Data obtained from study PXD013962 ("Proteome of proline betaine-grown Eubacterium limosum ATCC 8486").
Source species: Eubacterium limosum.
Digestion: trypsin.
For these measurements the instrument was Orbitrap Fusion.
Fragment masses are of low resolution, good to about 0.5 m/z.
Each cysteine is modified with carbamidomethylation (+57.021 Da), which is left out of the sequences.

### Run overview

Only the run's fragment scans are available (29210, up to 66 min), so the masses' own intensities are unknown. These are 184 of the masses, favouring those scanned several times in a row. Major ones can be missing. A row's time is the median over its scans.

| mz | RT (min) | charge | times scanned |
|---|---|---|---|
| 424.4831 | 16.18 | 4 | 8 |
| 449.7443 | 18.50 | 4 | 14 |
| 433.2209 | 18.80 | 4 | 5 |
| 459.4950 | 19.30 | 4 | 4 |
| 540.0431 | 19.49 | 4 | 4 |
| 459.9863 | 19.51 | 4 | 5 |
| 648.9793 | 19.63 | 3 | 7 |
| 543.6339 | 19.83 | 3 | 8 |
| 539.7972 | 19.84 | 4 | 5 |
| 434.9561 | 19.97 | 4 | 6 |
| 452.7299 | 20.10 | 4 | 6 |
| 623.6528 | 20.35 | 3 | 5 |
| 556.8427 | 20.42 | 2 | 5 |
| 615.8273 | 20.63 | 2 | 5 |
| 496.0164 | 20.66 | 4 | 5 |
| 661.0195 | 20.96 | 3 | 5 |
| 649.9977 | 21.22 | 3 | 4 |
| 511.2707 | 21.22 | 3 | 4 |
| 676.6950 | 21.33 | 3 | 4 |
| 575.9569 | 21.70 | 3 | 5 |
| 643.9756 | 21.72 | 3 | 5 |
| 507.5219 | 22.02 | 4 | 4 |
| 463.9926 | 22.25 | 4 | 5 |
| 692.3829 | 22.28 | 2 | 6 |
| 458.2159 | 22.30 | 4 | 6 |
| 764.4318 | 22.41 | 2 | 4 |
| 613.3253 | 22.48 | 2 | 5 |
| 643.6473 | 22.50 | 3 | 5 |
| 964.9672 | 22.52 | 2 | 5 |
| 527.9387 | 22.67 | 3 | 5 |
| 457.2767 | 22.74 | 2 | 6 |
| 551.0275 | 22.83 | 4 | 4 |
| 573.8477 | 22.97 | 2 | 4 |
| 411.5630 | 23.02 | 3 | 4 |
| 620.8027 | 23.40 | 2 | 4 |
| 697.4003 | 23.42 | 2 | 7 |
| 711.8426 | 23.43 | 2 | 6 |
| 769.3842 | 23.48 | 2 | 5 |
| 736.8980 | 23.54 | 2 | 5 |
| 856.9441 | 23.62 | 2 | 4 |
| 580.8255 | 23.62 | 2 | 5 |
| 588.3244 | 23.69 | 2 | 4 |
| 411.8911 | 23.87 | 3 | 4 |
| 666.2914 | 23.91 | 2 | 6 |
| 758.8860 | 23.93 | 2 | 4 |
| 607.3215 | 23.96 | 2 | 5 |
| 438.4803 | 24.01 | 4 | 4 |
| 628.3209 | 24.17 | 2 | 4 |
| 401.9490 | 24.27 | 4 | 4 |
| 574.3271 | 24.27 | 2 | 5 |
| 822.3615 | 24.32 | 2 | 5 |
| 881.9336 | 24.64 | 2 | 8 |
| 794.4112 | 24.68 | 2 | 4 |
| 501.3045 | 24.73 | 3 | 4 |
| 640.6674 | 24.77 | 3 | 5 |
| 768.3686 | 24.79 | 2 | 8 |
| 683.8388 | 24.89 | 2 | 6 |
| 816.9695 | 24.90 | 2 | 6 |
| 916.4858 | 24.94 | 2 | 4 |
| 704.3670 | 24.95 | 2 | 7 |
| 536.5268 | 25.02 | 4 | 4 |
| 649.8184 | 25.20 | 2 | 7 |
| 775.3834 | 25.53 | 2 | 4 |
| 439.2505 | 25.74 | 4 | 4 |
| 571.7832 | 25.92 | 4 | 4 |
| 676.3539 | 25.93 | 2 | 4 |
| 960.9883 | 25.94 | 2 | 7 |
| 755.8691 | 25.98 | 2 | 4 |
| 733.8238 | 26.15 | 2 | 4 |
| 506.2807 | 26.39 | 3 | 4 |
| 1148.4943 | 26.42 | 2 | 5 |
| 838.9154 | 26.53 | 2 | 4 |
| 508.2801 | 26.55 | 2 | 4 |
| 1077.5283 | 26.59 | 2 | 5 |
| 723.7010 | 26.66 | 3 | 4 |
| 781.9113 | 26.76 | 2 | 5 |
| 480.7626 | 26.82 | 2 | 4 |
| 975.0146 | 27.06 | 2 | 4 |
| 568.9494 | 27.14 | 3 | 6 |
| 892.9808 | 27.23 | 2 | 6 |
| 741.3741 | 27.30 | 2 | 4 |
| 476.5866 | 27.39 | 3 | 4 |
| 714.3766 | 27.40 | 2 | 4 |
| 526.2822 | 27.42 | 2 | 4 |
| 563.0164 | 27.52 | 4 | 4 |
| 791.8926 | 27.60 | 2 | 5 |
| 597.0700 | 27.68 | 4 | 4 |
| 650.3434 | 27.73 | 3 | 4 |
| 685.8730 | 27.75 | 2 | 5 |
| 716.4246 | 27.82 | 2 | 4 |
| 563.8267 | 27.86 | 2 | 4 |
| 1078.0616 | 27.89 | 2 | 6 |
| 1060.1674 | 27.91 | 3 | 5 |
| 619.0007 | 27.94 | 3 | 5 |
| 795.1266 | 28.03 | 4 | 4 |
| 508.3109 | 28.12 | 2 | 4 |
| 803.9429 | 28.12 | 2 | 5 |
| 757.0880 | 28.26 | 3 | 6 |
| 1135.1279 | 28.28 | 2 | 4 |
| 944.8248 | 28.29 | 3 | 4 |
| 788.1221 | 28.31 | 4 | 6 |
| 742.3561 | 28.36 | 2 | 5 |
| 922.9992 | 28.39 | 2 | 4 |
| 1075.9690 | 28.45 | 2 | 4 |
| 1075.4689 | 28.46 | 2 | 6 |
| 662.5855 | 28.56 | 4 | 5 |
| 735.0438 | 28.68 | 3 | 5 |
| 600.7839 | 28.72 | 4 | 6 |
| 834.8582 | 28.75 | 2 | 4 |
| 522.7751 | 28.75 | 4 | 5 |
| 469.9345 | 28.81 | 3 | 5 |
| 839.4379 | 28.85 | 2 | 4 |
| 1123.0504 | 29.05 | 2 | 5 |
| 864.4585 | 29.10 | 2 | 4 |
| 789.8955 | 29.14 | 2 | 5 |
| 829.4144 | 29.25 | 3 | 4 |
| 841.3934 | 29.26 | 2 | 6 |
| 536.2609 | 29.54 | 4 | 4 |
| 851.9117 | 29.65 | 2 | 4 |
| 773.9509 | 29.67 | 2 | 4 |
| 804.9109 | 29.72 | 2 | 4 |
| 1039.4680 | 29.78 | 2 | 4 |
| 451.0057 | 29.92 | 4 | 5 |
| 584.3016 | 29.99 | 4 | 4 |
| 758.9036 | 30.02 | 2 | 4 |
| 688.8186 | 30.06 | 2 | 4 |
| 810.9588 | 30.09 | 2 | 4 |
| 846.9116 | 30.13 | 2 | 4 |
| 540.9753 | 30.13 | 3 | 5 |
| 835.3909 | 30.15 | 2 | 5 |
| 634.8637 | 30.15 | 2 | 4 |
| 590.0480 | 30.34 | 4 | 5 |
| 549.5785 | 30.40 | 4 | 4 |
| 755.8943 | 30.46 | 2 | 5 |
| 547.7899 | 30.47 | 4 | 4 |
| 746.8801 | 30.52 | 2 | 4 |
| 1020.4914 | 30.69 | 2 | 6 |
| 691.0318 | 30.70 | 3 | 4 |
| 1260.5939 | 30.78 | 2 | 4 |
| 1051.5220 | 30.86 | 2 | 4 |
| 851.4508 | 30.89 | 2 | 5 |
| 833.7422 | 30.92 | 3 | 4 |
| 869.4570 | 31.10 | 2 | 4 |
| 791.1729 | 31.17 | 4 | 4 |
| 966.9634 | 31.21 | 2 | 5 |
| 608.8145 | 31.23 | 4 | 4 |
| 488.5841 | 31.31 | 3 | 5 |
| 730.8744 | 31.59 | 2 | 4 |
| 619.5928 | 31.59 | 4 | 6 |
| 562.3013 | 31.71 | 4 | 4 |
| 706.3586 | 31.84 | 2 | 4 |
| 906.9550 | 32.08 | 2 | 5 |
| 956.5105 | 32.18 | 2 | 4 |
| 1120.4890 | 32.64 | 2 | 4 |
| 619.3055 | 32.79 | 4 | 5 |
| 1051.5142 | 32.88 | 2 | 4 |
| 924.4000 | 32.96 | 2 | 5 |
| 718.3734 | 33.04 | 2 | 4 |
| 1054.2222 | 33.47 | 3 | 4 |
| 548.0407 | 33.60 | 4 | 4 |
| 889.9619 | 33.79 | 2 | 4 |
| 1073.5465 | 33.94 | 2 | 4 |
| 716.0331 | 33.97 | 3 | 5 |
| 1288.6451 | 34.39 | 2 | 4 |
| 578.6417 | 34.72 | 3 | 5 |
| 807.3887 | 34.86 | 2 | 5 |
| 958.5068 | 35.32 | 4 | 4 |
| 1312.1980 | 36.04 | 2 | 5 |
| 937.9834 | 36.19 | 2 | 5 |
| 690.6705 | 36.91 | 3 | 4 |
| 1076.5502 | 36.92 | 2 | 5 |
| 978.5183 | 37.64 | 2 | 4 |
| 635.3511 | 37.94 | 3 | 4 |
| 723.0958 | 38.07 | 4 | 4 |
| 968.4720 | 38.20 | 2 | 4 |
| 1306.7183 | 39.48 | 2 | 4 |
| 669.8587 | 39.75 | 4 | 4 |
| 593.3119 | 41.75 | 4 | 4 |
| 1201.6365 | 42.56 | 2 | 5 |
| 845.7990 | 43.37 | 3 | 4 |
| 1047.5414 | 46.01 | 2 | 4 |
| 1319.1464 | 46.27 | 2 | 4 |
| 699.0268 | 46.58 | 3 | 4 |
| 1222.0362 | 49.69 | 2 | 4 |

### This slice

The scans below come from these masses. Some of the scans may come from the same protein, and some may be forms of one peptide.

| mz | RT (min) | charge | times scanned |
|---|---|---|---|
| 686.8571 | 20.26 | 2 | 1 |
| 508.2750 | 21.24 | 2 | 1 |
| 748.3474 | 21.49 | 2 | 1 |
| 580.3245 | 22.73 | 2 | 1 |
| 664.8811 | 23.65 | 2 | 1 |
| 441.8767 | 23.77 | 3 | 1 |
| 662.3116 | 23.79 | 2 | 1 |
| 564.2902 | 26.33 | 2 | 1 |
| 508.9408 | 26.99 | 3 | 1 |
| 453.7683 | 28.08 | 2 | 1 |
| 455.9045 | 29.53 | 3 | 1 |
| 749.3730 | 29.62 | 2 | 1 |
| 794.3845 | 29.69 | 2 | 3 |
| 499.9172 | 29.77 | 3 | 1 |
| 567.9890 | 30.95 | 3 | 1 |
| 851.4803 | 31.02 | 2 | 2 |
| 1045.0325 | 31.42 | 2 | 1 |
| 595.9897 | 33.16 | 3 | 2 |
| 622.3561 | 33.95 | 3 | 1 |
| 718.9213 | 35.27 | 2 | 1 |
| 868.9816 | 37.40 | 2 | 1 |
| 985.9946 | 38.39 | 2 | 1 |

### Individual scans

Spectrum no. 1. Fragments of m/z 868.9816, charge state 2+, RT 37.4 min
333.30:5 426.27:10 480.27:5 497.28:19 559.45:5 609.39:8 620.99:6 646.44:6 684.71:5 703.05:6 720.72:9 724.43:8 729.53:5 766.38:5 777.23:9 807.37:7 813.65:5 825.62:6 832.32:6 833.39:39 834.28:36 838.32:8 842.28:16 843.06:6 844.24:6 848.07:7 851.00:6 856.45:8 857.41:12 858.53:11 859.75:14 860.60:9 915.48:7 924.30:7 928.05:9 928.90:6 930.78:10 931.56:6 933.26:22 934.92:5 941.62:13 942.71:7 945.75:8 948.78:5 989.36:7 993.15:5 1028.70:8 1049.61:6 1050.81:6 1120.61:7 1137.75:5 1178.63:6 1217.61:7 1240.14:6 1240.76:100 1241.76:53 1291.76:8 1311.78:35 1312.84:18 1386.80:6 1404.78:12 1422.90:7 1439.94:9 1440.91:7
Matches:
#1 SPIQAPDGLAVELLWK [very strong, 99%]
Source protein: Uncharacterized protein (B2M23_12390, A0AAC9QV90)
Ions assigned: 333.30 (y(2)); 426.27 (b(4)); 480.27 (b(5)-17); 497.28 (b(5)); 559.45 (y(4)); 620.99 (y(11)^2+); 720.72 (y(13)^2+); 766.38 (b(8)); 777.23 (y(14)^2+); 825.62 (y(15)^2+); 858.53 (y(7)); 1028.70 (y(9)); 1049.61 (b(11)); 1178.63 (b(12)); 1240.76 (y(11)); 1241.76 (y(11) isotope); 1291.76 (b(13)); 1311.78 (y(12)); 1312.84 (y(12) isotope); 1386.80 (b(14)-18); 1404.78 (b(14)); 1422.90 (y(13)-17); 1439.94 (y(13)); 1440.91 (y(13) isotope)

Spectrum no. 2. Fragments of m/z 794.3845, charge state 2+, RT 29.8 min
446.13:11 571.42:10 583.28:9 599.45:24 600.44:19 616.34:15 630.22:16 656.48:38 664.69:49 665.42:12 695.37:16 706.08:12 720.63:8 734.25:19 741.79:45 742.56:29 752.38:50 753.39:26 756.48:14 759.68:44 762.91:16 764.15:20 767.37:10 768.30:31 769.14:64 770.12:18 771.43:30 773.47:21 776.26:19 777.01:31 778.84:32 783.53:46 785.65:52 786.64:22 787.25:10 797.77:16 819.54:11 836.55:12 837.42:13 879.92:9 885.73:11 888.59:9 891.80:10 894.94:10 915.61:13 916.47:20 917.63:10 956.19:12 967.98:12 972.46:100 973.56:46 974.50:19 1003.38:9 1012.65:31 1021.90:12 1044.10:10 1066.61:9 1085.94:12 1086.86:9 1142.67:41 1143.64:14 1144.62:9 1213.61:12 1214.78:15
Matches:
#1 FLNAGIGYGGSCFPK [very strong, 99%]
Source protein: UDP-glucose 6-dehydrogenase (B2M23_18690, A0AAC9W4R6)
Ions assigned: 446.13 (b(4)); 599.45 (b(6)-17); 616.34 (b(6)); 664.69 (y(13)^2+); 695.37 (y(6)); 752.38 (y(7)); 753.39 (y(7) isotope); 785.65 (precursor-18^2+); 836.55 (b(8)); 915.61 (y(8)); 972.46 (y(9)); 973.56 (y(9) isotope); 1142.67 (y(11)); 1143.64 (y(11) isotope); 1213.61 (y(12))

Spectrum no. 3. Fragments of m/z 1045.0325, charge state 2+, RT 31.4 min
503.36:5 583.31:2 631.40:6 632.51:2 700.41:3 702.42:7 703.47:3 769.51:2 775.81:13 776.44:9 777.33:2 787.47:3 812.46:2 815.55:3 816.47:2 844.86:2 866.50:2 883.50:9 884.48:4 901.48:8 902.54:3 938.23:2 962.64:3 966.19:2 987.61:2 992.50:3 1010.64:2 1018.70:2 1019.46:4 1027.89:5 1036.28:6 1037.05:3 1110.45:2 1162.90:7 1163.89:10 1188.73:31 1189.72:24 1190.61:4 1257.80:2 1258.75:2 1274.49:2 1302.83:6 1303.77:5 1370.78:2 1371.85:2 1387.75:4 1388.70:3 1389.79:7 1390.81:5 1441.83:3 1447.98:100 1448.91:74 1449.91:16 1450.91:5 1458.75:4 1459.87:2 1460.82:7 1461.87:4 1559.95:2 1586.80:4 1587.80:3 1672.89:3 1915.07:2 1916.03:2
Matches:
#1 DVSVEVASNPEFLAQGTAVR [very strong, 99%]
Source protein: UDP-glucose 6-dehydrogenase (B2M23_18690, A0AAC9W4R6)
Ions assigned: 503.36 (y(5)); 631.40 (y(6)); 632.51 (y(6) isotope); 700.41 (b(7)); 702.42 (y(7)); 703.47 (y(7) isotope); 769.51 (b(8)-18); 787.47 (b(8)); 815.55 (y(8)); 883.50 (b(9)-18); 901.48 (b(9)); 902.54 (b(9) isotope); 962.64 (y(9)); 1036.28 (precursor-18^2+); 1188.73 (y(11)); 1189.72 (y(11) isotope); 1302.83 (y(12)); 1303.77 (y(12) isotope); 1370.78 (b(13)-17); 1387.75 (b(13)); 1388.70 (b(13) isotope); 1389.79 (y(13)); 1390.81 (y(13) isotope); 1441.83 (b(14)-17); 1458.75 (b(14)); 1459.87 (b(14) isotope); 1460.82 (y(14)); 1461.87 (y(14) isotope); 1559.95 (y(15)); 1586.80 (b(15)); 1587.80 (b(15) isotope); 1915.07 (b(19)); 1916.03 (b(19) isotope)

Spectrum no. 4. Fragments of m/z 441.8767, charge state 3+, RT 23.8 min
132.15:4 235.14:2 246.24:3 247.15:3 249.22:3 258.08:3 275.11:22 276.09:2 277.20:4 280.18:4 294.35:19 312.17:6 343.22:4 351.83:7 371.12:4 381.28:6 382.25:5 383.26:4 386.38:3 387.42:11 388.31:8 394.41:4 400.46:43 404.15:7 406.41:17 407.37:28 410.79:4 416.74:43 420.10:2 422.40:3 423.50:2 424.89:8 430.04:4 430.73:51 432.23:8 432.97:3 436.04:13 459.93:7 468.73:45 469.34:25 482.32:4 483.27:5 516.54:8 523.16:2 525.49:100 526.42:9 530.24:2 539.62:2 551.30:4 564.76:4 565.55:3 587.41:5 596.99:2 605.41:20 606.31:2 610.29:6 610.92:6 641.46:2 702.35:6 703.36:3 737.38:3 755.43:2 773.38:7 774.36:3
Matches:
#1 NCLYADGFHVK [very strong, 99%]
Source protein: Uncharacterized protein (B2M23_12390, A0AAC9QV90)
Ions assigned: 246.24 (y(2)); 247.15 (a(2)); 275.11 (b(2)); 294.35 (y(5)^2+); 387.42 (y(7)^2+); 436.04 (precursor-18^3+); 468.73 (y(8)^2+); 525.49 (y(9)^2+); 530.24 (y(4)); 551.30 (b(4)); 587.41 (y(5)); 605.41 (y(10)^2+); 702.35 (y(6)); 703.36 (y(6) isotope); 737.38 (b(6)); 773.38 (y(7)); 774.36 (y(7) isotope)

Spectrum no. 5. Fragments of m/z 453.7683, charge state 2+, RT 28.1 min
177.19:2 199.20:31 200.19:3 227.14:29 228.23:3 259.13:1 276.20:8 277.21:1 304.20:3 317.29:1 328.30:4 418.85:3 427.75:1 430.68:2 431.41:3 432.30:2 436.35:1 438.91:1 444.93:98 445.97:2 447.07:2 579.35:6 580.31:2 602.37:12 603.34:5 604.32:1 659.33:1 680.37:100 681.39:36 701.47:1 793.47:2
Matches:
#1 LITFN[+0.9840]GLK [strong, 95%]
Source protein: UDP-glucose 6-dehydrogenase (B2M23_18690, A0AAC9W4R6)
Ions assigned: 199.20 (a(2)); 227.14 (b(2)); 317.29 (y(3)); 328.30 (b(3)); 444.93 (precursor-18^2+); 579.35 (y(5)); 580.31 (y(5) isotope); 680.37 (y(6)); 681.39 (y(6) isotope)

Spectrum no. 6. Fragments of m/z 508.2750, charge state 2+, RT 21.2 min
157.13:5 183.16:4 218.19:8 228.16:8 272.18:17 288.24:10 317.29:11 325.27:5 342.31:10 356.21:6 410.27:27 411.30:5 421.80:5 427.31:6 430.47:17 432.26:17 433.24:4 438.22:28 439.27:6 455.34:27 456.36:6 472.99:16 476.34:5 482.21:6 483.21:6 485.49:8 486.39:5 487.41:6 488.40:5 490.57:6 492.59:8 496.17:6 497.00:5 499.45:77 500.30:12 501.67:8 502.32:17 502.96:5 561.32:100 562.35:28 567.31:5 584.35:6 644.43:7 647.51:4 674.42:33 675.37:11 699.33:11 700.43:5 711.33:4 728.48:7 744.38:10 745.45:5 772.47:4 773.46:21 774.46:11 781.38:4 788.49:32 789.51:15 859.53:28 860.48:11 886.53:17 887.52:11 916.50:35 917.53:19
Matches:
#1 VGANIEDVAK [very strong, 99%]
Source protein: UDP-glucose 6-dehydrogenase (B2M23_18690, A0AAC9W4R6)
Ions assigned: 157.13 (b(2)); 218.19 (y(2)); 228.16 (b(3)); 272.18 (y(5)-18^2+); 317.29 (y(3)); 325.27 (b(4)-17); 342.31 (b(4)); 427.31 (a(5)); 430.47 (y(8)^2+); 432.26 (y(4)); 433.24 (y(4) isotope); 438.22 (b(5)-17); 439.27 (b(5)-17 isotope); 455.34 (b(5)); 456.36 (b(5) isotope); 499.45 (precursor-18^2+); 561.32 (y(5)); 562.35 (y(5) isotope); 567.31 (b(6)-17); 584.35 (b(6)); 674.42 (y(6)); 675.37 (y(6) isotope); 699.33 (b(7)); 700.43 (b(7) isotope); 781.38 (b(8)-17); 788.49 (y(7)); 789.51 (y(7) isotope); 859.53 (y(8)); 860.48 (y(8) isotope); 916.50 (y(9)); 917.53 (y(9) isotope)

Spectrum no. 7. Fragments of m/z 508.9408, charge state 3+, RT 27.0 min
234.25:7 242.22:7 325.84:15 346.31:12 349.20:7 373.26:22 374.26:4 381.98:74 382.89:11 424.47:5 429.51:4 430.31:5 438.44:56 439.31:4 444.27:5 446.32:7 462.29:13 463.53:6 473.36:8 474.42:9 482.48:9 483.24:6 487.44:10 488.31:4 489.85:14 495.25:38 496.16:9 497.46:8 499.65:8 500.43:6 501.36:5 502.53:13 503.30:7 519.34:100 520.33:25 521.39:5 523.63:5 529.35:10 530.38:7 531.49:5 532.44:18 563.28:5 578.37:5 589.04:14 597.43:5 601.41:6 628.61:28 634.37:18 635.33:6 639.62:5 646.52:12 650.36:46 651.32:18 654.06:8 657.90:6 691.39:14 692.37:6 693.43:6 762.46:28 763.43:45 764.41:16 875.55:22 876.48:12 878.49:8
Matches:
#1 KYTANLALMGIDSK [very strong, 99%]
Source protein: Uncharacterized protein (B2M23_12390, A0AAC9QV90)
Ions assigned: 234.25 (y(2)); 325.84 (y(6)^2+); 346.31 (b(6)^2+); 349.20 (y(3)); 381.98 (b(7)^2+); 438.44 (b(8)^2+); 444.27 (y(4)-18); 446.32 (b(4)-18); 462.29 (y(4)); 474.42 (y(9)^2+); 495.25 (b(9)-17^2+ or b(9)-18^2+); 519.34 (y(5)); 520.33 (y(5) isotope); 532.44 (b(10)^2+); 578.37 (b(5)); 589.04 (b(11)^2+); 646.52 (b(12)^2+); 650.36 (y(6)); 651.32 (y(6) isotope); 691.39 (b(6)); 692.37 (b(6) isotope); 762.46 (b(7)); 763.43 (y(7)); 764.41 (y(7) isotope); 875.55 (b(8)); 876.48 (b(8) isotope)

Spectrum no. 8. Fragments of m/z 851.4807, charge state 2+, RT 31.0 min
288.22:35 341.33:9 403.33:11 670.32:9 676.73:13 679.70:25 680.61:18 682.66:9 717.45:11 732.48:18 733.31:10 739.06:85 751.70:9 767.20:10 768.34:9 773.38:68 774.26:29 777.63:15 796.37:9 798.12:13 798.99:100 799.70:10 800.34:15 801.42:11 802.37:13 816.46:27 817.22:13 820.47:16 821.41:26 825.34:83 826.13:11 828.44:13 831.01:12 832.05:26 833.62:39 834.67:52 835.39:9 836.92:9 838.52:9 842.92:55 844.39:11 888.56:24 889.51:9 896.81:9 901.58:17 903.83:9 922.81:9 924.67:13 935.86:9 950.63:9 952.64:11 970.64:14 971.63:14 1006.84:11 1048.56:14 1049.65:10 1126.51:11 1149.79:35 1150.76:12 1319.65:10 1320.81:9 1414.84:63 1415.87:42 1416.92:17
Matches:
#1 VAVLGLTFKPGTDDLR [very strong, 99%]
Source protein: UDP-glucose 6-dehydrogenase (B2M23_18690, A0AAC9W4R6)
Ions assigned: 288.22 (y(2)); 403.33 (y(3)); 773.38 (y(7)); 774.26 (y(7) isotope); 842.92 (precursor-18^2+); 901.58 (y(8)); 1048.56 (y(9)); 1049.65 (y(9) isotope); 1149.79 (y(10)); 1150.76 (y(10) isotope); 1319.65 (y(12)); 1320.81 (y(12) isotope); 1414.84 (b(14)); 1415.87 (b(14) isotope)

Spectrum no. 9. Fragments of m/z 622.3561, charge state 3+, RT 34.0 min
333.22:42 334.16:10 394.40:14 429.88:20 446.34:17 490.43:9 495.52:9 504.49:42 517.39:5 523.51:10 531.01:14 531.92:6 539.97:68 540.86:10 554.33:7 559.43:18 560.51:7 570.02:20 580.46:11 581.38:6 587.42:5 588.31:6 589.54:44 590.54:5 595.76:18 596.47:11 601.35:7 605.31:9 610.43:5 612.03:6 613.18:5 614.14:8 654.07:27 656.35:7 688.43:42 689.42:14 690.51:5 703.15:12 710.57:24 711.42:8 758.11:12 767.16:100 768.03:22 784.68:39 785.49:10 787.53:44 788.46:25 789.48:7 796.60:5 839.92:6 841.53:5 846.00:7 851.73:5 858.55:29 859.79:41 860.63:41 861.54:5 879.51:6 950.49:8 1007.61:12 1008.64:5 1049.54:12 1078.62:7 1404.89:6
Against scan 1, this peptide measures about 128.10 Da heavier. Shared peaks include that scan's y(2), y(4) and y(7). Shifted by that mass: scan 1's b(4) to 554.33 (b(5) here).
Matches:
#1 KSPIQAPDGLAVELLWK [very strong, 99%]
Source protein: Uncharacterized protein (B2M23_12390, A0AAC9QV90)
Ions assigned: 333.22 (y(2)); 394.40 (y(6)^2+); 429.88 (y(7)^2+); 446.34 (y(3)); 495.52 (b(10)-18^2+); 504.49 (b(10)^2+); 531.01 (b(11)-18^2+); 539.97 (b(11)^2+); 554.33 (b(5)); 559.43 (y(4)); 560.51 (y(4) isotope); 580.46 (b(12)-18^2+); 589.54 (b(12)^2+); 612.03 (y(11)-18^2+); 654.07 (b(13)^2+); 656.35 (y(12)^2+); 688.43 (y(5)); 689.42 (y(5) isotope); 710.57 (b(14)^2+); 758.11 (b(15)-18^2+); 767.16 (b(15)^2+); 787.53 (y(6)); 788.46 (y(6) isotope); 841.53 (y(7)-17); 858.55 (y(7)); 859.79 (b(16)^2+); 1007.61 (b(10)); 1008.64 (b(10) isotope); 1078.62 (b(11))

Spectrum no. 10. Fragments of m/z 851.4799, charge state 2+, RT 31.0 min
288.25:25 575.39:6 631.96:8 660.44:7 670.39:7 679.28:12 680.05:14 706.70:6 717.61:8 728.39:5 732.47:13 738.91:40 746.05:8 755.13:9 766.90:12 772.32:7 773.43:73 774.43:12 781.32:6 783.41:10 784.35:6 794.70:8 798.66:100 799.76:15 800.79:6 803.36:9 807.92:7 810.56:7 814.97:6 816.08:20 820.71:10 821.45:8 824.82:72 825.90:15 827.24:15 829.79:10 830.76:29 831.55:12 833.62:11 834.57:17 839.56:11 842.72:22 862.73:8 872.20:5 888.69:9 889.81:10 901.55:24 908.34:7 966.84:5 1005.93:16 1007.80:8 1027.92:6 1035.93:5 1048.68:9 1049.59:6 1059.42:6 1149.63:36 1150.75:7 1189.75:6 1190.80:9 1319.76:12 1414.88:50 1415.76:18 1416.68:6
Same precursor as scan 8 and at about the same time. Recurring here: that scan's b(14), y(2), y(7), y(8), y(9), y(10) and y(12).
Matches:
#1 VAVLGLTFKPGTDDLR [very strong, 99%]
Source protein: UDP-glucose 6-dehydrogenase (B2M23_18690, A0AAC9W4R6)
Ions assigned: 288.25 (y(2)); 575.39 (y(10)^2+); 631.96 (y(11)^2+); 660.44 (y(12)^2+); 773.43 (y(7)); 774.43 (y(7) isotope); 842.72 (precursor-18^2+); 901.55 (y(8)); 1048.68 (y(9)); 1049.59 (y(9) isotope); 1149.63 (y(10)); 1150.75 (y(10) isotope); 1319.76 (y(12)); 1414.88 (b(14))

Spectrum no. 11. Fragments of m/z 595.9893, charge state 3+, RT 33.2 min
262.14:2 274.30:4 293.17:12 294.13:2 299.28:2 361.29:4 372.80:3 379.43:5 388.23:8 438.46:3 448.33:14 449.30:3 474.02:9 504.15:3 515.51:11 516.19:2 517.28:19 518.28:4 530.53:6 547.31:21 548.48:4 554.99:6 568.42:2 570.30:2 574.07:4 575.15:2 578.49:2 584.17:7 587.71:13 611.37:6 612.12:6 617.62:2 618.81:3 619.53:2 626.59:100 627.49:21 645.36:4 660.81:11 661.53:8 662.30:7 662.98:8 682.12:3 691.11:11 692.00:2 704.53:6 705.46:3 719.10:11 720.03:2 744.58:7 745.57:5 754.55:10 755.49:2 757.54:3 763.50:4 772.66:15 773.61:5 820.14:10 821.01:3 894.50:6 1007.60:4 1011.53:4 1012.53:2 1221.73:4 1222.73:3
Matches:
#1 EIYEPFHLPIVSVSR [very strong, 99%]
Source protein: UDP-glucose 6-dehydrogenase (B2M23_18690, A0AAC9W4R6)
Ions assigned: 262.14 (y(2)); 274.30 (y(5)^2+); 361.29 (y(3)); 379.43 (y(7)^2+); 388.23 (b(3)-18); 448.33 (y(4)); 449.30 (y(4) isotope); 515.51 (b(8)^2+ or y(13)^3+); 517.28 (b(4)-18); 518.28 (b(4)-18 isotope); 547.31 (y(5)); 548.48 (y(5) isotope); 626.59 (y(11)^2+); 660.81 (b(11)-18^2+ or y(6)); 691.11 (y(12)^2+); 757.54 (y(7)); 772.66 (y(13)^2+); 820.14 (y(14)-18^2+); 1007.60 (y(9)); 1011.53 (b(8)-18); 1012.53 (b(8)-18 isotope); 1221.73 (b(10)-18); 1222.73 (b(10)-18 isotope)

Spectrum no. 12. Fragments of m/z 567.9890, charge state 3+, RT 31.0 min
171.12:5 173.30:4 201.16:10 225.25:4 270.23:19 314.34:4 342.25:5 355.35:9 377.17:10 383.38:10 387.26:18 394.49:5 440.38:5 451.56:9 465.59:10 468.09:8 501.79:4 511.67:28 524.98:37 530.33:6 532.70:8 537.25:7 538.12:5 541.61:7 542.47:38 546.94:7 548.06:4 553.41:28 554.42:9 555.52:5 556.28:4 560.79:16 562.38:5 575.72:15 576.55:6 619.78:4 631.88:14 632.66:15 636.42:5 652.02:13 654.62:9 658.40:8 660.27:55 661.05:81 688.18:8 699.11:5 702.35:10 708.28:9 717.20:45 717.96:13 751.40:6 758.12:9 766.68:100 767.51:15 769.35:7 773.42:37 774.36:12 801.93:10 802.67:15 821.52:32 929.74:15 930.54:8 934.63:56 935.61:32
Same neutral mass as scan 10, in a different charge state and at about the same time. The peaks in common include that scan's y(7), y(10)^2+, y(11)^2+ and y(12)^2+.
Matches:
#1 VAVLGLTFKPGTDDLR [very strong, 99%]
Source protein: UDP-glucose 6-dehydrogenase (B2M23_18690, A0AAC9W4R6)
Ions assigned: 171.12 (b(2)); 270.23 (b(3)); 355.35 (a(4)); 383.38 (b(4)); 387.26 (y(7)^2+); 440.38 (b(5)); 451.56 (y(8)^2+); 465.59 (b(9)^2+); 511.67 (y(14)^3+); 524.98 (y(9)^2+); 542.47 (b(11)^2+); 553.41 (b(6)); 554.42 (b(6) isotope); 575.72 (y(10)^2+); 631.88 (y(11)^2+); 636.42 (b(7)-18); 658.40 (y(6)-18); 660.27 (y(12)^2+); 717.20 (y(13)^2+); 766.68 (y(14)^2+); 773.42 (y(7)); 774.36 (y(7) isotope); 801.93 (y(15)^2+); 929.74 (b(9)); 930.54 (b(9) isotope)

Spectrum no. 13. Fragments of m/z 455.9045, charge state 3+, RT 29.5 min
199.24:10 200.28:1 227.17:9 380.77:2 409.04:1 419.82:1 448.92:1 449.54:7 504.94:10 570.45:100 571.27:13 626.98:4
Matches:
#1 LIMGISHYFER [strong, 90%]
Source protein: Uncharacterized protein (B2M23_12390, A0AAC9QV90)
Ions assigned: 199.24 (a(2)); 227.17 (b(2)); 504.94 (y(8)^2+); 570.45 (y(9)^2+); 626.98 (y(10)^2+)

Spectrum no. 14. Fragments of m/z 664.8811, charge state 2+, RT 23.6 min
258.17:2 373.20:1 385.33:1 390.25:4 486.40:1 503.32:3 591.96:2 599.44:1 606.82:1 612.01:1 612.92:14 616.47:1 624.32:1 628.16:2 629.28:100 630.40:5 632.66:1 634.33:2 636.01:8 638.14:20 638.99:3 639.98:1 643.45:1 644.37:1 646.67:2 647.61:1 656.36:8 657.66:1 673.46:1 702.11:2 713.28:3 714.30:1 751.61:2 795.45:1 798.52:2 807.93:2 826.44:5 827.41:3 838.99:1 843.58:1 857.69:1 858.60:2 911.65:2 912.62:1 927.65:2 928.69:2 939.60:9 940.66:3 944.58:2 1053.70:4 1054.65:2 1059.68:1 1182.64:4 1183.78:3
Matches:
#1 IRDTLNIINEK [very strong, 99%]
Source protein: Uncharacterized protein (B2M23_12390, A0AAC9QV90)
Ions assigned: 390.25 (y(3)); 503.32 (y(4)); 591.96 (b(10)^2+); 927.65 (y(8)-17); 928.69 (y(8)-17 isotope); 939.60 (b(8)); 940.66 (b(8) isotope); 1053.70 (b(9)); 1054.65 (b(9) isotope); 1182.64 (b(10)); 1183.78 (b(10) isotope)

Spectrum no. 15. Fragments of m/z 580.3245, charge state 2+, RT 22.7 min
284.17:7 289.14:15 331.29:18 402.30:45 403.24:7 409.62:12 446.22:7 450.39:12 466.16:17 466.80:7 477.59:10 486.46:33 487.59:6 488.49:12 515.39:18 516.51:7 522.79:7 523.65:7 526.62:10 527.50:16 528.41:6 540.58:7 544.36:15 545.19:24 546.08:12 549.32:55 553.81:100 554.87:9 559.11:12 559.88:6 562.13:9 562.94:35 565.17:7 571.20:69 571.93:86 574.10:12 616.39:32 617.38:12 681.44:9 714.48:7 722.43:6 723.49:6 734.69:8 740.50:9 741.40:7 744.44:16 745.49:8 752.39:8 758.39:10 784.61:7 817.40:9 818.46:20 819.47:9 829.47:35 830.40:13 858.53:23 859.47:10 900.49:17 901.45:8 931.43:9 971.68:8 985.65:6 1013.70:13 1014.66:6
Matches:
#1 TSLNQTIINR [very strong, 99%]
Source protein: Uncharacterized protein (B2M23_12390, A0AAC9QV90)
Ions assigned: 284.17 (b(3)-18); 289.14 (y(2)); 402.30 (y(3)); 403.24 (y(3) isotope); 486.46 (y(8)^2+); 515.39 (y(4)); 516.51 (y(4) isotope); 544.36 (b(5)); 571.20 (precursor-18^2+); 616.39 (y(5)); 617.38 (y(5) isotope); 740.50 (b(7)-18); 744.44 (y(6)); 745.49 (y(6) isotope); 758.39 (b(7)); 858.53 (y(7)); 859.47 (y(7) isotope); 971.68 (y(8)); 985.65 (b(9))

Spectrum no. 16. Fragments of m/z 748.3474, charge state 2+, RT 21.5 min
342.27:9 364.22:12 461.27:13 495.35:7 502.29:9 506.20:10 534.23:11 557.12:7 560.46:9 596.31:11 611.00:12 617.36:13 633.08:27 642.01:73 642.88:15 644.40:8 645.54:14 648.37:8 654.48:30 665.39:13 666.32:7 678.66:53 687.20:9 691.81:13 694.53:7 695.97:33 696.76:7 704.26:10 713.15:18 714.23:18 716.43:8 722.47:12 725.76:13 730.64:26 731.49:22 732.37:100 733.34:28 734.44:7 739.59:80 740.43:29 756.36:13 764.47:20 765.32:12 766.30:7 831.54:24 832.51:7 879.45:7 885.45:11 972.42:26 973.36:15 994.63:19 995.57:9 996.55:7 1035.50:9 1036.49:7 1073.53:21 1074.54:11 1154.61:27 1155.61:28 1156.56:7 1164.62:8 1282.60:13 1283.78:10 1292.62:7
Matches:
#1 NVQCYVN[+0.9840]GVENAK [very strong, 98%]
Source protein: Uncharacterized protein (B2M23_12390, A0AAC9QV90)
Ions assigned: 342.27 (b(3)); 461.27 (y(4)); 502.29 (b(4)); 560.46 (y(5)); 617.36 (y(6)); 642.01 (y(11)^2+); 648.37 (b(5)-17); 665.39 (b(5)); 666.32 (b(5) isotope); 732.37 (y(7)); 733.34 (y(7) isotope); 739.59 (precursor-18^2+); 764.47 (b(6)); 765.32 (b(6) isotope); 831.54 (y(8)); 832.51 (y(8) isotope); 879.45 (b(7)); 994.63 (y(9)); 995.57 (y(9) isotope); 1035.50 (b(9)); 1036.49 (b(9) isotope); 1154.61 (y(10)); 1164.62 (b(10)); 1282.60 (y(11)); 1283.78 (y(11) isotope)

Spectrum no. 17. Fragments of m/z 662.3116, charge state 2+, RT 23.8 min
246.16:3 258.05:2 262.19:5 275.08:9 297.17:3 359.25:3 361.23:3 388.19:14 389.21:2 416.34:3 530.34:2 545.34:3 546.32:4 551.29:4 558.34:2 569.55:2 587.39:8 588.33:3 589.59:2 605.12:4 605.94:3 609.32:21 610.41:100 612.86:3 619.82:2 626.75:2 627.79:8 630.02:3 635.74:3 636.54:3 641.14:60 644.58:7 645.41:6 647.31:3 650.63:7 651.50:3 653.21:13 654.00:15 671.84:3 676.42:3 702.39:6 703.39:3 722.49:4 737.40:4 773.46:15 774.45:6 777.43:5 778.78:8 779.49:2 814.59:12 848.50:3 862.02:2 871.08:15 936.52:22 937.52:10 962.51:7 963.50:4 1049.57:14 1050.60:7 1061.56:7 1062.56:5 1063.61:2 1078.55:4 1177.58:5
Same neutral mass as scan 4, in a different charge state and at about the same time. Recurring here: that scan's b(2), b(4), b(6), y(2), y(4), y(5), y(6) and y(7).
Matches:
#1 NCLYADGFHVK [very strong, 99%]
Source protein: Uncharacterized protein (B2M23_12390, A0AAC9QV90)
Ions assigned: 246.16 (y(2)); 258.05 (b(2)-17); 275.08 (b(2)); 388.19 (b(3)); 389.21 (b(3) isotope); 530.34 (y(4)); 551.29 (b(4)); 587.39 (y(5)); 588.33 (y(5) isotope); 653.21 (precursor-18^2+); 702.39 (y(6)); 703.39 (y(6) isotope); 737.40 (b(6)); 773.46 (y(7)); 774.45 (y(7) isotope); 936.52 (y(8)); 937.52 (y(8) isotope); 1049.57 (y(9)); 1050.60 (y(9) isotope); 1078.55 (b(9)); 1177.58 (b(10))

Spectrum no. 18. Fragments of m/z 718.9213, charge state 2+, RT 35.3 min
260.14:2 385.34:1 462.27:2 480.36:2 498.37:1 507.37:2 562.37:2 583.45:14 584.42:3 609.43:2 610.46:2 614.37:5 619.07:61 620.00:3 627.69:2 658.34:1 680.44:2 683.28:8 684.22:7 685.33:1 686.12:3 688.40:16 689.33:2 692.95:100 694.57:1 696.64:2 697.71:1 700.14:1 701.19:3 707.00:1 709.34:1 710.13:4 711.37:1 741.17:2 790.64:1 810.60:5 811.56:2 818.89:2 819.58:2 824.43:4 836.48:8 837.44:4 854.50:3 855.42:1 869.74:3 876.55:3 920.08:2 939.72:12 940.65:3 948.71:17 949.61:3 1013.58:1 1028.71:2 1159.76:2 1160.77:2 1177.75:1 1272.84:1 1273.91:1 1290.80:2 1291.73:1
Matches:
#1 EAPSLENIPLLLK [very strong, 99%]
Source protein: UDP-glucose 6-dehydrogenase (B2M23_18690, A0AAC9W4R6)
Ions assigned: 260.14 (y(2)); 583.45 (y(5)); 584.42 (y(5) isotope); 619.07 (y(11)^2+); 696.64 (y(6)); 710.13 (precursor-18^2+); 810.60 (y(7)); 811.56 (y(7) isotope); 836.48 (b(8)-18); 854.50 (b(8)); 855.42 (b(8) isotope); 939.72 (y(8)); 940.65 (y(8) isotope)

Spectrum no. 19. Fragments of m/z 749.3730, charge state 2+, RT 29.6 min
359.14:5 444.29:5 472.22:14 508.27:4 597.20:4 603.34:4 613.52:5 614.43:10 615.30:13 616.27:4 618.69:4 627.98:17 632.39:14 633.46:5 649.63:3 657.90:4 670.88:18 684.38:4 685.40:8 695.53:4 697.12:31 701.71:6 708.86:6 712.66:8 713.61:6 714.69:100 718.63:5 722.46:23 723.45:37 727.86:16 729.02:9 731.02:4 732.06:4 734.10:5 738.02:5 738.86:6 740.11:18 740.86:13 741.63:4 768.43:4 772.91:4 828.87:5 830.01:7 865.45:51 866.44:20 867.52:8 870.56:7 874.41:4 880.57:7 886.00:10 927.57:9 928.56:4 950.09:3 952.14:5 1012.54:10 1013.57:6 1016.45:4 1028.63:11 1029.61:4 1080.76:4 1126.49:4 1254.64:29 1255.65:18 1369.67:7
Matches:
#1 KDPETGWAFFATK [very strong, 99%]
Source protein: Uncharacterized protein (B2M23_12390, A0AAC9QV90)
Ions assigned: 613.52 (y(5)); 627.98 (y(11)^2+); 684.38 (y(6)); 685.40 (y(12)^2+); 870.56 (y(7)); 927.57 (y(8)); 928.56 (y(8) isotope); 1028.63 (y(9)); 1029.61 (y(9) isotope); 1254.64 (y(11)); 1255.65 (y(11) isotope); 1369.67 (y(12))

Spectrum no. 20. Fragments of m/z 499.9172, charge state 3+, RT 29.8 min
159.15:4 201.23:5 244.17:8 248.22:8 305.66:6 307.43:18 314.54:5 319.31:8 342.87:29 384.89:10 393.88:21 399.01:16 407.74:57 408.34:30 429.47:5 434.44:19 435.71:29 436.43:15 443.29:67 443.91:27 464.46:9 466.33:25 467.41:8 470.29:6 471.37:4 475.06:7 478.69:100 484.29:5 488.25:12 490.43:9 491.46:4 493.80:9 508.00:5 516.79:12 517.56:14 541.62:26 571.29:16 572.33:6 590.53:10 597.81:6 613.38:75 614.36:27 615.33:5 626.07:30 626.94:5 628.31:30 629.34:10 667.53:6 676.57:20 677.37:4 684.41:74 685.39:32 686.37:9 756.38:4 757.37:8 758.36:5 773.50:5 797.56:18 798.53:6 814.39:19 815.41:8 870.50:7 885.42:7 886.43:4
The same neutral mass as scan 19, in a different charge state and at about the same time. Shared peaks include that scan's y(5), y(6) and y(7).
Matches:
#1 KDPETGWAFFATK [very strong, 99%]
Source protein: Uncharacterized protein (B2M23_12390, A0AAC9QV90)
Ions assigned: 159.15 (imm. W); 244.17 (b(2)); 248.22 (y(2)); 305.66 (b(6)-18^2+); 307.43 (y(5)^2+); 319.31 (y(3)); 342.87 (y(6)^2+); 407.74 (b(7)^2+); 434.44 (b(8)-18^2+); 435.71 (y(7)^2+); 443.29 (b(8)^2+); 464.46 (y(8)^2+); 466.33 (y(4)); 467.41 (y(4) isotope); 470.29 (b(4)); 516.79 (b(9)^2+); 571.29 (b(5)); 572.33 (b(5) isotope); 590.53 (b(10)^2+); 613.38 (y(5)); 614.36 (y(5) isotope); 626.07 (b(11)^2+); 628.31 (b(6)); 629.34 (b(6) isotope); 676.57 (b(12)^2+ or y(12)-18^2+); 684.41 (y(6)); 814.39 (b(7)); 815.41 (b(7) isotope); 870.50 (y(7)); 885.42 (b(8)); 886.43 (b(8) isotope)

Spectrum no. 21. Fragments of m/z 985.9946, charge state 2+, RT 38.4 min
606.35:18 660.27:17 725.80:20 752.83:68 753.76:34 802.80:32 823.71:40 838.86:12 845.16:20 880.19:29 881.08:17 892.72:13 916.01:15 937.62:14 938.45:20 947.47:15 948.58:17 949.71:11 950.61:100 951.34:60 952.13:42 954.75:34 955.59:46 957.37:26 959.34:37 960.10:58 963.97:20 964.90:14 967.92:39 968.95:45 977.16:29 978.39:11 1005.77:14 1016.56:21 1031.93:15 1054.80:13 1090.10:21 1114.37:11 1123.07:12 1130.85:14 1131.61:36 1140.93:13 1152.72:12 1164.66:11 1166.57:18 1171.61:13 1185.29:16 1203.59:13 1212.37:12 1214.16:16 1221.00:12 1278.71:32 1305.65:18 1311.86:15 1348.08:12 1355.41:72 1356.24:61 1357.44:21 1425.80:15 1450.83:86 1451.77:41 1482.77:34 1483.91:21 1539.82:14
Matches:
#1 VLLYGFFDNLENNGLDK [very strong, 99%]
Source protein: Uncharacterized protein (B2M23_12390, A0AAC9QV90)
Ions assigned: 660.27 (y(6)); 823.71 (y(14)^2+); 880.19 (y(15)^2+); 937.62 (b(8)-18); 955.59 (b(8)); 977.16 (precursor-18^2+); 1016.56 (y(9)); 1131.61 (y(10)); 1164.66 (b(10)-18); 1278.71 (y(11)); 1311.86 (b(11)); 1425.80 (y(12) or b(12)); 1482.77 (y(13)); 1483.91 (y(13) isotope); 1539.82 (b(13))

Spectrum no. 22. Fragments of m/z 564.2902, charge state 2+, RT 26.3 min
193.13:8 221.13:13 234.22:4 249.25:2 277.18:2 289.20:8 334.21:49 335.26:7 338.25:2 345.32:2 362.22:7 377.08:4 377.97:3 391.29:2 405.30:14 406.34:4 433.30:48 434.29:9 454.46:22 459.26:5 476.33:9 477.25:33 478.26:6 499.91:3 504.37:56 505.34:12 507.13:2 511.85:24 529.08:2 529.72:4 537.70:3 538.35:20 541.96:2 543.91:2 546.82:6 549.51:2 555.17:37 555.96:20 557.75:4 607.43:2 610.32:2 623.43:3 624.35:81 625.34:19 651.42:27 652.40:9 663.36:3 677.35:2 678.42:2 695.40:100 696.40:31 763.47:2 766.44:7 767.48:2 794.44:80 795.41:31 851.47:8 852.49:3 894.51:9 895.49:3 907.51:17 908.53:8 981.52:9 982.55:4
Matches:
#1 GYIVAFDQSK [very strong, 99%]
Source protein: Uncharacterized protein (B2M23_12390, A0AAC9QV90)
Ions assigned: 193.13 (a(2)); 221.13 (b(2)); 234.22 (y(2)); 334.21 (b(3)); 362.22 (y(3)); 405.30 (a(4)); 433.30 (b(4)); 434.29 (b(4) isotope); 454.46 (y(8)^2+); 459.26 (y(4)-18); 476.33 (a(5)); 477.25 (y(4)); 478.26 (y(4) isotope); 504.37 (b(5)); 505.34 (b(5) isotope); 555.17 (precursor-18^2+); 623.43 (a(6)); 624.35 (y(5)); 625.34 (y(5) isotope); 651.42 (b(6)); 652.40 (b(6) isotope); 677.35 (y(6)-18); 695.40 (y(6)); 696.40 (y(6) isotope); 766.44 (b(7)); 767.48 (b(7) isotope); 794.44 (y(7)); 795.41 (y(7) isotope); 894.51 (b(8)); 895.49 (b(8) isotope); 907.51 (y(8)); 908.53 (y(8) isotope); 981.52 (b(9)); 982.55 (b(9) isotope)

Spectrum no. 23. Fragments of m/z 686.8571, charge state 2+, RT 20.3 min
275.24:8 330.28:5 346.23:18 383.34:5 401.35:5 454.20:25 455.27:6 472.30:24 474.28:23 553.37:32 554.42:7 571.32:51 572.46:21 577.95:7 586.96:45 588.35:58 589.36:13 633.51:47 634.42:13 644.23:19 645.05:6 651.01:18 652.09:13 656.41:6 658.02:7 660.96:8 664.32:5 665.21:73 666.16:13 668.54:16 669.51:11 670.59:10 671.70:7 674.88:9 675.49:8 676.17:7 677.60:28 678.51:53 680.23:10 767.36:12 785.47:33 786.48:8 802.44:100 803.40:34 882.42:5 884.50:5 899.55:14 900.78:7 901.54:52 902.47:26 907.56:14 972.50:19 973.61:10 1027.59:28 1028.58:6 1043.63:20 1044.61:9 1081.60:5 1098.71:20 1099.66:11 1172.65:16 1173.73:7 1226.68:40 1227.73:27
Matches:
#1 TVEAAVDVNQAQK [very strong, 99%]
Source protein: UDP-glucose 6-dehydrogenase (B2M23_18690, A0AAC9W4R6)
Ions assigned: 275.24 (y(2)); 330.28 (b(3)); 346.23 (y(3)); 383.34 (b(4)-18); 401.35 (b(4)); 454.20 (b(5)-18); 472.30 (b(5)); 474.28 (y(4)); 553.37 (b(6)-18); 554.42 (b(6)-18 isotope); 571.32 (b(6)); 572.46 (b(6) isotope); 577.95 (y(11)-18^2+); 586.96 (y(11)^2+); 588.35 (y(5)); 589.36 (y(5) isotope); 767.36 (b(8)-18); 785.47 (b(8)); 786.48 (b(8) isotope); 802.44 (y(7)); 803.40 (y(7) isotope); 882.42 (b(9)-17); 884.50 (y(8)-17); 899.55 (b(9)); 901.54 (y(8)); 902.47 (y(8) isotope); 972.50 (y(9)); 973.61 (y(9) isotope); 1027.59 (b(10)); 1028.58 (b(10) isotope); 1043.63 (y(10)); 1044.61 (y(10) isotope); 1081.60 (b(11)-17); 1098.71 (b(11)); 1099.66 (b(11) isotope); 1172.65 (y(11)); 1173.73 (y(11) isotope); 1226.68 (b(12)); 1227.73 (b(12) isotope)

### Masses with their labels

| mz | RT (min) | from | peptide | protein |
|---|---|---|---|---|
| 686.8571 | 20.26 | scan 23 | TVEAAVDVNQAQK | UDP-glucose 6-dehydrogenase (A0AAC9W4R6) |
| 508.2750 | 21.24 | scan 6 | VGANIEDVAK | UDP-glucose 6-dehydrogenase (A0AAC9W4R6) |
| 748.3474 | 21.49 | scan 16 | NVQCYVN[+0.9840]GVENAK | Uncharacterized protein (A0AAC9QV90) |
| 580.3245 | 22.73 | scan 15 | TSLNQTIINR | Uncharacterized protein (A0AAC9QV90) |
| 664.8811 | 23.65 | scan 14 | IRDTLNIINEK | Uncharacterized protein (A0AAC9QV90) |
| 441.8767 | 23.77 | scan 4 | NCLYADGFHVK | Uncharacterized protein (A0AAC9QV90) |
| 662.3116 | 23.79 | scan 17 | NCLYADGFHVK | Uncharacterized protein (A0AAC9QV90) |
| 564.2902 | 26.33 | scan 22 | GYIVAFDQSK | Uncharacterized protein (A0AAC9QV90) |
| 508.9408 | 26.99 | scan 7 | KYTANLALMGIDSK | Uncharacterized protein (A0AAC9QV90) |
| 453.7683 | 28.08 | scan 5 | LITFN[+0.9840]GLK | UDP-glucose 6-dehydrogenase (A0AAC9W4R6) |
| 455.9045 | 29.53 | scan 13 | LIMGISHYFER | Uncharacterized protein (A0AAC9QV90) |
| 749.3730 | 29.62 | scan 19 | KDPETGWAFFATK | Uncharacterized protein (A0AAC9QV90) |
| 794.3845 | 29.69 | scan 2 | FLNAGIGYGGSCFPK | UDP-glucose 6-dehydrogenase (A0AAC9W4R6) |
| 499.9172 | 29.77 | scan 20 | KDPETGWAFFATK | Uncharacterized protein (A0AAC9QV90) |
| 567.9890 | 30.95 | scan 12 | VAVLGLTFKPGTDDLR | UDP-glucose 6-dehydrogenase (A0AAC9W4R6) |
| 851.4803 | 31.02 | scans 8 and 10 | VAVLGLTFKPGTDDLR | UDP-glucose 6-dehydrogenase (A0AAC9W4R6) |
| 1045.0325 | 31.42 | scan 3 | DVSVEVASNPEFLAQGTAVR | UDP-glucose 6-dehydrogenase (A0AAC9W4R6) |
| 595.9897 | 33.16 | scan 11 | EIYEPFHLPIVSVSR | UDP-glucose 6-dehydrogenase (A0AAC9W4R6) |
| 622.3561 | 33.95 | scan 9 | KSPIQAPDGLAVELLWK | Uncharacterized protein (A0AAC9QV90) |
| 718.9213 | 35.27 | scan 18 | EAPSLENIPLLLK | UDP-glucose 6-dehydrogenase (A0AAC9W4R6) |
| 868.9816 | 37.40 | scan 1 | SPIQAPDGLAVELLWK | Uncharacterized protein (A0AAC9QV90) |
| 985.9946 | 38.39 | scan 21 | VLLYGFFDNLENNGLDK | Uncharacterized protein (A0AAC9QV90) |

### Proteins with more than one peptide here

- Scans 1, 4, 7, 9, 13, 14, 15, 16, 17, 19, 20, 21 and 22: 11 peptides of Uncharacterized protein (B2M23_12390, A0AAC9QV90). These scans cover residues 96-105, 123-139, 227-239, 260-270, 308-338, 348-358, 362-384 and 439-449 of its 701 residues.
- Scans 2, 3, 5, 6, 8, 10, 11, 12, 18 and 23: 8 peptides of UDP-glucose 6-dehydrogenase (B2M23_18690, A0AAC9W4R6). These scans cover residues 142-161, 184-198, 229-238, 250-264, 282-294 and 305-341 of its 441 residues.